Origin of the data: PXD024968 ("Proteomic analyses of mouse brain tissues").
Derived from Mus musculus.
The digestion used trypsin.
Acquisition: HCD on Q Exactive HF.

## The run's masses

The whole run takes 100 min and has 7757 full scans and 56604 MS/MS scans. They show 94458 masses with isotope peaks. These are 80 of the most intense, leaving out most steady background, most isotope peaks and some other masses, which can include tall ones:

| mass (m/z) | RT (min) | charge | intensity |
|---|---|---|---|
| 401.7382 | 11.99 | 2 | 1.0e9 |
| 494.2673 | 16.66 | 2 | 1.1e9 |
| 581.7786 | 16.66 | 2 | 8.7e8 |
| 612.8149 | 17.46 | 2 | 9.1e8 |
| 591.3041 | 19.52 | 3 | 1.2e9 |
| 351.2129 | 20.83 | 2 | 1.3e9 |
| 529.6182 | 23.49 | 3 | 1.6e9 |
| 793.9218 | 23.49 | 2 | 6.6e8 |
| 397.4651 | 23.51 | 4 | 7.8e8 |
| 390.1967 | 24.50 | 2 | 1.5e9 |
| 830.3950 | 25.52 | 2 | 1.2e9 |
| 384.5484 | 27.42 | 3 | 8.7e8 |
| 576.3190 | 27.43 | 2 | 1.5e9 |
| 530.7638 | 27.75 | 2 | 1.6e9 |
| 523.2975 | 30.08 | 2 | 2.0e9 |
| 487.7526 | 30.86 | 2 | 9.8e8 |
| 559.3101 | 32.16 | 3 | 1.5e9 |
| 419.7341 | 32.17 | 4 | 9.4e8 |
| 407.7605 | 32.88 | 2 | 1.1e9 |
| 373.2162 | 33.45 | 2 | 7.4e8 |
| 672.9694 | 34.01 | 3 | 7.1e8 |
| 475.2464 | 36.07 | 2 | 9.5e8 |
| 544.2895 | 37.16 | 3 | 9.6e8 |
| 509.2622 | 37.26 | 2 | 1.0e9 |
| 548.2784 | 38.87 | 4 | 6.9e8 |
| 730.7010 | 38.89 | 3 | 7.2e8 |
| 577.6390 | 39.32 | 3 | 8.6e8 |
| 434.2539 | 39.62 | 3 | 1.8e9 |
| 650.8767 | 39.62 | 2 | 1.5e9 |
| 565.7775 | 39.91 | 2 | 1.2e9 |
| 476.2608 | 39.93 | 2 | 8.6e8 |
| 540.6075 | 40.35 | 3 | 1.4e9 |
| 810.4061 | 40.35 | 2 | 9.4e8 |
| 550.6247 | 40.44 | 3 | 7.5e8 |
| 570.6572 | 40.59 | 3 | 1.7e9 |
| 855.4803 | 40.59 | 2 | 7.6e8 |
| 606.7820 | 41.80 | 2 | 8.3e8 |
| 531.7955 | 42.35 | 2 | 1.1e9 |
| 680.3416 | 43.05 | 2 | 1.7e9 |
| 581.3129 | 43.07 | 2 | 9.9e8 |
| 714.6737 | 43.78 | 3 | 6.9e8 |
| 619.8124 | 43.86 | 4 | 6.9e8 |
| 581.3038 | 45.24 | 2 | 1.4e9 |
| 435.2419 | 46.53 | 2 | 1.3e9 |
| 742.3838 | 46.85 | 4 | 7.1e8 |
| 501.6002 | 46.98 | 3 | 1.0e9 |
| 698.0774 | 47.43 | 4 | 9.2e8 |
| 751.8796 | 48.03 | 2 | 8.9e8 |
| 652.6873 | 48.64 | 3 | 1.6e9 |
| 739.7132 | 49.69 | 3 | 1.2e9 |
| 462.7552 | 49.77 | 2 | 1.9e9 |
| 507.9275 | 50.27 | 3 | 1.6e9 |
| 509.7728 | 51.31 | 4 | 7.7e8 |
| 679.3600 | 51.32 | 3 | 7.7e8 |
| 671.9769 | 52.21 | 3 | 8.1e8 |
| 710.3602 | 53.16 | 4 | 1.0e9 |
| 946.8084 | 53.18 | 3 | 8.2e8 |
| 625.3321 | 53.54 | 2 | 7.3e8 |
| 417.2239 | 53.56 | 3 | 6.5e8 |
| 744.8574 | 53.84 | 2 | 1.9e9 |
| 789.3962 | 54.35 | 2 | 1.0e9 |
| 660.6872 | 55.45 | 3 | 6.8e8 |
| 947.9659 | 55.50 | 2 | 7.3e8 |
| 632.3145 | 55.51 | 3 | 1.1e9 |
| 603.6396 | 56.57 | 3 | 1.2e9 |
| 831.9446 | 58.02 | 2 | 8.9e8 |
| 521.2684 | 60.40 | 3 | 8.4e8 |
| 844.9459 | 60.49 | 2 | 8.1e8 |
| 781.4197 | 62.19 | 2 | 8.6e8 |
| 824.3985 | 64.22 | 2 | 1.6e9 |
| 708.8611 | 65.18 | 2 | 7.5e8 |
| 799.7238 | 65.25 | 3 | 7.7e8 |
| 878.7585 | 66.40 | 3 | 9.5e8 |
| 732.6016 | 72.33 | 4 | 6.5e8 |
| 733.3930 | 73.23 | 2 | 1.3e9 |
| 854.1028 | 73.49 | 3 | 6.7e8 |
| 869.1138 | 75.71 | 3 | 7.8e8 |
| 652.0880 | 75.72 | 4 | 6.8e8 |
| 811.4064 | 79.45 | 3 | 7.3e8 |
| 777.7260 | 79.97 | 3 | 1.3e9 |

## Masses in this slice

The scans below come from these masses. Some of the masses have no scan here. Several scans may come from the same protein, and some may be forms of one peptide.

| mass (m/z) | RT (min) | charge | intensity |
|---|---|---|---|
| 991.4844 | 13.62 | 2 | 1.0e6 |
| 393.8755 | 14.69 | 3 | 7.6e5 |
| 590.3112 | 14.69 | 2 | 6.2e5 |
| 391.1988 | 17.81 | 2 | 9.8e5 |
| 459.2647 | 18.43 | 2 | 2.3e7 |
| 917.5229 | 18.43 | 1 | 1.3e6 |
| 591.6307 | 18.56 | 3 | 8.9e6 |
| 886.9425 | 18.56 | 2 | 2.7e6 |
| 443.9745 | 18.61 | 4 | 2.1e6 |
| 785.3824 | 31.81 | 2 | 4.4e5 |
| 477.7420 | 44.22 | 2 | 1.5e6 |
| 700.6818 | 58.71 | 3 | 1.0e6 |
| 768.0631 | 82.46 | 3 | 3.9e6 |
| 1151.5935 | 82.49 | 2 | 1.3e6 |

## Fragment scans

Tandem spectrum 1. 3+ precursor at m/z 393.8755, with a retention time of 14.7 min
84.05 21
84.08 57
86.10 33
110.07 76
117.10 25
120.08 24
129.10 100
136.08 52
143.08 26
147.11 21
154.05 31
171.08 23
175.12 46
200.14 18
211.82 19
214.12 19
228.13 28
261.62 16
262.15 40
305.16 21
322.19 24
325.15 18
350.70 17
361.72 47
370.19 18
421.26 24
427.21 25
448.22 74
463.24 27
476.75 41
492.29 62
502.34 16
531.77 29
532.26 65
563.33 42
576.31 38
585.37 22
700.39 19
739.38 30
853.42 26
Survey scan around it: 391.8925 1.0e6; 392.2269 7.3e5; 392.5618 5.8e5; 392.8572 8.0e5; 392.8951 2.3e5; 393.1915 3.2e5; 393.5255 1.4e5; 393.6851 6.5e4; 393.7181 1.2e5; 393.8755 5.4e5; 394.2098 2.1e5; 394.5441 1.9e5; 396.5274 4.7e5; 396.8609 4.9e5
Interpreted peaks: 175.12 y1+ +R, 262.15 y2+ +S, 448.22 y4+ +GE, 576.31 y5+ +K, 739.38 y6+ +Y, 370.19 y6++, 853.42 y7+ +N, 427.21 y7++, 476.75 y8++ +V, 228.13 b2+ +VQ, 531.77 y9-H2O++, 532.26 y9-NH3++, 200.14 a2+, 84.05 Imm-E-H2O, 84.08 Imm-K-NH3, 136.08 Imm-Y
Sequence: VQVNYKGESR
Estimated confidence: near certain, 99%
Protein: Heat shock 70 kDa protein 1A (Hspa1a, Q61696) (or a close relative)

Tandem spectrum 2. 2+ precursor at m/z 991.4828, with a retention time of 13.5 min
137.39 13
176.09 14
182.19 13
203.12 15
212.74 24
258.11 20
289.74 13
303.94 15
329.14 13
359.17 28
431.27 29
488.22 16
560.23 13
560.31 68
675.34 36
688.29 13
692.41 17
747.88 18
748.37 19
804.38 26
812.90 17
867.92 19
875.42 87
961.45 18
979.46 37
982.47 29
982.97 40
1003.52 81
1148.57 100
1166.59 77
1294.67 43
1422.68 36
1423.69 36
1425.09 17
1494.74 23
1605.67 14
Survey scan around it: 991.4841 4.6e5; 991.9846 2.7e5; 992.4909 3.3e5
Interpreted peaks: 1422.68 y11+, 359.17 b3+ +MVQ, 488.22 b4+ +E, 688.29 b6+ +AE, 203.12 a2+, 982.47 precursor-NH3++, 982.97 precursor-NH3++ isotope
Sequence: MVQEAERYKAEDEVQR picked at isotope +1
Estimated confidence: toss-up, 60%
Protein: Heat shock 70 kDa protein 1A (Hspa1a, Q61696) (or a close relative), if the peptide is right

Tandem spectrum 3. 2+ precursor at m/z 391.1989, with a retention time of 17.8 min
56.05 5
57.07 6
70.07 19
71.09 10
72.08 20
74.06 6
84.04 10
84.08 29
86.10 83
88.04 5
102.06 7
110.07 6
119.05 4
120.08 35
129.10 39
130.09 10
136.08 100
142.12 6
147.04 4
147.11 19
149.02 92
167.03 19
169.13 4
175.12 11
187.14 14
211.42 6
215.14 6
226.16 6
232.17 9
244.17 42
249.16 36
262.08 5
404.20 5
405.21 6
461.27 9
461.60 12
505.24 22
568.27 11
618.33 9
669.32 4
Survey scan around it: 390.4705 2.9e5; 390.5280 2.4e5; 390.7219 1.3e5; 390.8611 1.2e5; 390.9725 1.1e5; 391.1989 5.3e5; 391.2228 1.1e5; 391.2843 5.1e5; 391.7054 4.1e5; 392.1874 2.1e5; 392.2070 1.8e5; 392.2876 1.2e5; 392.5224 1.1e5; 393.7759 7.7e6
Interpreted peaks: no ion series assigned
Sequence: unknown

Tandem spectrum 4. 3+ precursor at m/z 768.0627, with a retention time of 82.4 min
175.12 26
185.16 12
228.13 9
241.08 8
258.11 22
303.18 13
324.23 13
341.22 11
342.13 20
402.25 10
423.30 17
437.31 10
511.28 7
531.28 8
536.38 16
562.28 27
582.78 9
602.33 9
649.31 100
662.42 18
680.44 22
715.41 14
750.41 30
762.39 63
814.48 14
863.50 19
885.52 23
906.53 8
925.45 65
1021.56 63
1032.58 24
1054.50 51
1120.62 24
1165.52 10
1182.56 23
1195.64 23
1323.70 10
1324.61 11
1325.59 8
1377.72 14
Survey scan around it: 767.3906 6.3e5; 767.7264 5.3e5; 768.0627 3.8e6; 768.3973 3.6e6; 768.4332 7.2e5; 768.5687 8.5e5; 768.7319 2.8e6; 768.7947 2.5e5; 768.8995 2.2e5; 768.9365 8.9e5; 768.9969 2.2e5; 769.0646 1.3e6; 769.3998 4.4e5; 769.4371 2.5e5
Interpreted peaks: 175.12 y1+ +R, 303.18 y2+ +Q, 402.25 y3+ +V, 562.28 y4+ +C(cam), 649.31 y5+ +S, 762.39 y6+ +L, 925.45 y7+ +Y, 1054.50 y8+ +E, 1182.56 y9+ +Q, 423.30 b4+, 536.38 b5+ +L, 680.44 b7+ +GS, 906.53 b9+ +PE, 1021.56 b10+ +D, 1120.62 b11+ +V, 1377.72 b13+ +QE, 1165.52 y9-NH3+, 582.78 y9-H2O++, 662.42 b7-H2O+, 228.13 int(VQ), 258.11 int(QE), 324.23 int(PLI), 342.13 int(PED), 437.31 int(PLIL)
Sequence: VPLILGSPEDVQEYLSC(cam)VQR
Estimated confidence: near certain, 98%
Protein: Fructose-1,6-bisphosphatase isozyme 2 (Fbp2, P70695)
Another precursor seems to contribute: VIQYFAVIAAIGDR (2+), giving 341.22 b3+, 531.28 y5+, 602.33 y6+, 715.41 y7+, 814.48 y8+, 885.52 y9+, 1032.58 y10+, 1195.64 y11+, 1323.70 y12+

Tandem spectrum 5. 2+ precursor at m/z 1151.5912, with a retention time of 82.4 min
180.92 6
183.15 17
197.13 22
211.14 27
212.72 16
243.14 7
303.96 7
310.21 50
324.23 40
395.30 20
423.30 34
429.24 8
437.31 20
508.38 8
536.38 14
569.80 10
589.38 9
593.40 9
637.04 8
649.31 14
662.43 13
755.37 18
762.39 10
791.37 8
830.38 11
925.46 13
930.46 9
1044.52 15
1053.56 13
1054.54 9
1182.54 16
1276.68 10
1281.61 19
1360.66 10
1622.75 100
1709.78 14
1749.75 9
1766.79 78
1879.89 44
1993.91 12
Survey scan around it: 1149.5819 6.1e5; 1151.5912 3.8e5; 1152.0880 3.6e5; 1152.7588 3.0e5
The same neutral mass as scan 4, at another charge and at about the same time. The peaks in common include that scan's b4+, b5+, y5+, y6+, y7+ and y9+.
Interpreted peaks: 649.31 y5+, 762.39 y6+ +L, 925.46 y7+ +Y, 1182.54 y9+ +QE, 1281.61 y10+ +V, 1622.75 y13+ +PED, 1709.78 y14+ +S, 1766.79 y15+ +G, 1879.89 y16+ +L, 197.13 b2+ +VP, 310.21 b3+ +L, 423.30 b4+ +I, 536.38 b5+ +L, 593.40 b6+ +G, 1749.75 y15-NH3+, 1044.52 y18-H2O++, 662.43 b7-H2O+, 395.30 a4+, 508.38 a5+, 183.15 int(PL-CO), 211.14 int(PL), 324.23 int(PLI), 437.31 int(PLIL)
Sequence: VPLILGSPEDVQEYLSC(cam)VQR
Estimated confidence: near certain, 99%
Protein: Fructose-1,6-bisphosphatase isozyme 2 (Fbp2, P70695)

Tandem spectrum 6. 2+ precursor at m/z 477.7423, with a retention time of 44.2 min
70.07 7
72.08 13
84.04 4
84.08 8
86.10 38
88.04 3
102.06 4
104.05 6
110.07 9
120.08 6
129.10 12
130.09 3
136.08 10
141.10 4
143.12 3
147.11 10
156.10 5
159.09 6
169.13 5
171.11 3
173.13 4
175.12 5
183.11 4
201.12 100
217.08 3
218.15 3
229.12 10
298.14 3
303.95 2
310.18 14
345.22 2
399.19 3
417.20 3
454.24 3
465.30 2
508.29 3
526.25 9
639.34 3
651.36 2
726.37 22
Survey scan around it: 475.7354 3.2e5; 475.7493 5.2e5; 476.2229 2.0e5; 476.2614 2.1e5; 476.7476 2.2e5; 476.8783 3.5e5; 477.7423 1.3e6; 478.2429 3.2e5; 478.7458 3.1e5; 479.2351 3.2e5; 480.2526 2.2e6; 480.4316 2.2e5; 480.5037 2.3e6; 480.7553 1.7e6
Interpreted peaks: 147.11 y1+ +K, 310.18 y2+ +Y, 526.25 y4+ +SE, 639.34 y5+ +L, 726.37 y6+ +S, 229.12 b2+ +DI, 129.10 y1-H2O+, 130.09 y1-NH3+, 298.14 b3-H2O+, 88.04 a1+, 201.12 a2+, 217.08 int(SE), 417.20 int(SLSE), 84.04 Imm-E-H2O, 84.08 Imm-K-NH3, 86.10 Imm-L/I, 102.06 Imm-E, 136.08 Imm-Y
Sequence: DISLSEYK
Estimated confidence: near certain, 99%
Protein: Peroxiredoxin-1 (Prdx1, P35700)

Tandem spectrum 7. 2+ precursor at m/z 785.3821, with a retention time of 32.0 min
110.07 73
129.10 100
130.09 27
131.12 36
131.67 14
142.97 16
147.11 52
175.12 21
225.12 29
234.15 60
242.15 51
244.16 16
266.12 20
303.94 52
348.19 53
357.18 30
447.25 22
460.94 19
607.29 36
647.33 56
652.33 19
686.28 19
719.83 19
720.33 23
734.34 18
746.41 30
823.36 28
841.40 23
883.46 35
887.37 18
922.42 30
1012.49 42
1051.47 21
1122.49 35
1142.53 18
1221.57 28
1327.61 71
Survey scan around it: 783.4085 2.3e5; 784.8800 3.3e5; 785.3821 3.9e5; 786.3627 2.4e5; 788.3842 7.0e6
Interpreted peaks: no ion series assigned
Sequence: not identified

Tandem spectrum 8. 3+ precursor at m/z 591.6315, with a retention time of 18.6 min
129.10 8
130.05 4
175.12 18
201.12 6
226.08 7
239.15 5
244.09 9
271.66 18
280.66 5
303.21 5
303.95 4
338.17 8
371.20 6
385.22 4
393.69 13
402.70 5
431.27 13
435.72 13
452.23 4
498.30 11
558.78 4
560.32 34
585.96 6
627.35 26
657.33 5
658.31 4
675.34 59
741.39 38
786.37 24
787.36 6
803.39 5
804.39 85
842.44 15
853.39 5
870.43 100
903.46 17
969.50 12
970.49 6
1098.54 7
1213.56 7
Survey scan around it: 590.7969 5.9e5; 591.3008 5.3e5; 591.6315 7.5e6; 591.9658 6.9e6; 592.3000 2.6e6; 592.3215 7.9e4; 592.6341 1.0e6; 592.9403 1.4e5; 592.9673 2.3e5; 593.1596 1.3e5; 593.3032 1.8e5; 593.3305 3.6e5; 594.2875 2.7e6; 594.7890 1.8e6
Interpreted peaks: 175.12 y1+ +R, 303.21 y2+ +K, 431.27 y3+ +Q, 560.32 y4+ +E, 280.66 y4++, 385.22 b3+ +VRE, 498.30 b4+ +L, 627.35 b5+ +E, 741.39 b6+ +N, 371.20 b6++, 870.43 b7+ +E, 435.72 b7++, 969.50 b8+ +V, 1098.54 b9+ +E, 271.66 y4-H2O++, 657.33 y5-NH3+, 786.37 y6-NH3+, 393.69 y6-NH3++, 239.15 b2-NH3+, 842.44 a7+, 226.08 int(EN-H2O), 244.09 int(EN)
Sequence: VRELENEVENEQKR picked at isotope +1
Estimated confidence: very likely, 90%
Protein: Myosin-4 (Myh4, Q5SX39)

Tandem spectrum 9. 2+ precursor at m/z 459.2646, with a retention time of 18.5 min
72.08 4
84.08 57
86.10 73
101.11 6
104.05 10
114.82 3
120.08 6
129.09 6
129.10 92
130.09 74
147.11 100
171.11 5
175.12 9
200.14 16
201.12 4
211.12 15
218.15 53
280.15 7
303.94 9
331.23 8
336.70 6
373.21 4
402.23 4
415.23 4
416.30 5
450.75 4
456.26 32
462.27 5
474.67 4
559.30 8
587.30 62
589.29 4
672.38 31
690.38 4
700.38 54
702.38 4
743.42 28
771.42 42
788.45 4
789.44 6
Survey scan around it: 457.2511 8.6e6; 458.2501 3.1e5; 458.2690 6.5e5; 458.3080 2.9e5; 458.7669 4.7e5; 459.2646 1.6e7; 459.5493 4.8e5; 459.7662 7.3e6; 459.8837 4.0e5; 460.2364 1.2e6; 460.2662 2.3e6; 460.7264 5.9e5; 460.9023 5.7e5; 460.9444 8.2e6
Interpreted peaks: 147.11 y1+ +K, 218.15 y2+ +A, 331.23 y3+ +L, 462.27 y4+ +M, 690.38 y6+ +VE, 456.26 b4+, 587.30 b5+ +M, 700.38 b6+ +L, 771.42 b7+ +A, 129.10 y1-H2O+, 130.09 y1-NH3+, 200.14 y2-H2O+, 201.12 y2-NH3+, 415.23 y7-NH3++, 211.12 b2-NH3+, 559.30 a5+, 672.38 a6+, 743.42 a7+, 450.75 precursor-NH3++, 72.08 Imm-V, 84.08 Imm-K-NH3, 86.10 Imm-L/I, 101.11 Imm-K, 104.05 Imm-M
Sequence: ARVEMLAK
Estimated confidence: near certain, 99%
Protein: Isoform B1e16 of Troponin T, fast skeletal muscle (Tnnt3, Q9QZ47-7)

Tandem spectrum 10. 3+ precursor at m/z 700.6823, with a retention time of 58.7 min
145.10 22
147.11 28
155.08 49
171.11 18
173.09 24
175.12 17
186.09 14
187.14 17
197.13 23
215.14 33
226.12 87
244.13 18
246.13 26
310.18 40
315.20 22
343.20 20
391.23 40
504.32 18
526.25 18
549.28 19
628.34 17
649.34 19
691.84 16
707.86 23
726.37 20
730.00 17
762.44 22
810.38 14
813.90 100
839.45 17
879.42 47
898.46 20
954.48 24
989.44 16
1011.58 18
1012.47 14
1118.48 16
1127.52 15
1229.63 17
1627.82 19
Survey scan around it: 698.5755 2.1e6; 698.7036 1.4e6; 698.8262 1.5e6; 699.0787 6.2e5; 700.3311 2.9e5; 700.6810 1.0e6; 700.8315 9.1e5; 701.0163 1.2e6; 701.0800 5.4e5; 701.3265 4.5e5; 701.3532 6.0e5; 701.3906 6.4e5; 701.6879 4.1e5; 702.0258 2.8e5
Against scan 6, the neutral mass is about 1145.56 Da heavier. The peaks in common include scan 6's y1+, y2+, y4+ and y6+.
Interpreted peaks: 147.11 y1+ +K, 310.18 y2+ +Y, 526.25 y4+ +SE, 726.37 y6+ +SL, 839.45 y7+ +I, 954.48 y8+ +D, 1229.63 y10+ +FK, 707.86 y12++ +GQ, 813.90 y14++ +PD, 879.42 y15++ +M, 173.09 b2+ +AT, 244.13 b3+ +A, 343.20 b4+ +V, 155.08 b2-H2O+, 226.12 b3-H2O+, 145.10 a2+, 315.20 a4+, 171.11 int(AV), 186.09 int(GQ)
Sequence: ATAVMPDGQFKDISLSEYK
Estimated confidence: near certain, 99%
Protein: Peroxiredoxin-1 (Prdx1, P35700)

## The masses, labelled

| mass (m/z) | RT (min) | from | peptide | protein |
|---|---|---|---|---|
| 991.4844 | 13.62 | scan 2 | MVQEAERYKAEDEVQR picked at isotope +1 (uncertain) | Hspa1a (or a close relative), if the peptide is right |
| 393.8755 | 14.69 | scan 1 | VQVNYKGESR | Hspa1a (or a close relative) |
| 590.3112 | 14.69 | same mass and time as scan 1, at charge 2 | VQVNYKGESR | Hspa1a (or a close relative) |
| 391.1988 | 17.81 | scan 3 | not assigned | - |
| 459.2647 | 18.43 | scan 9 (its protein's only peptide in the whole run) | ARVEMLAK | Tnnt3 (rests on one peptide) |
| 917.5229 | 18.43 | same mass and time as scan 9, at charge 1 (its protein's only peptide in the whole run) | ARVEMLAK | Tnnt3 (rests on one peptide) |
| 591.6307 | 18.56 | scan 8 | VRELENEVENEQKR picked at isotope +1 | Myh4 |
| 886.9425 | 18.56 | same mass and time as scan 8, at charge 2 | VRELENEVENEQKR picked at isotope +1 | Myh4 |
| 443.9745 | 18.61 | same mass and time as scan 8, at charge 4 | VRELENEVENEQKR picked at isotope +1 | Myh4 |
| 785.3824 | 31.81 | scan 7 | not assigned | - |
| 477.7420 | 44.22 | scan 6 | DISLSEYK | Prdx1 |
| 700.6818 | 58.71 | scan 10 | ATAVMPDGQFKDISLSEYK | Prdx1 |
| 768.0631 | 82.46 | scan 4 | VPLILGSPEDVQEYLSC(cam)VQR | Fbp2 |
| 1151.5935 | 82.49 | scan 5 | VPLILGSPEDVQEYLSC(cam)VQR | Fbp2 |

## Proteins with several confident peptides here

- Scans 6 and 10: 2 peptides of Peroxiredoxin-1 (Prdx1, P35700). These scans cover residues 17-35 of its 199 residues.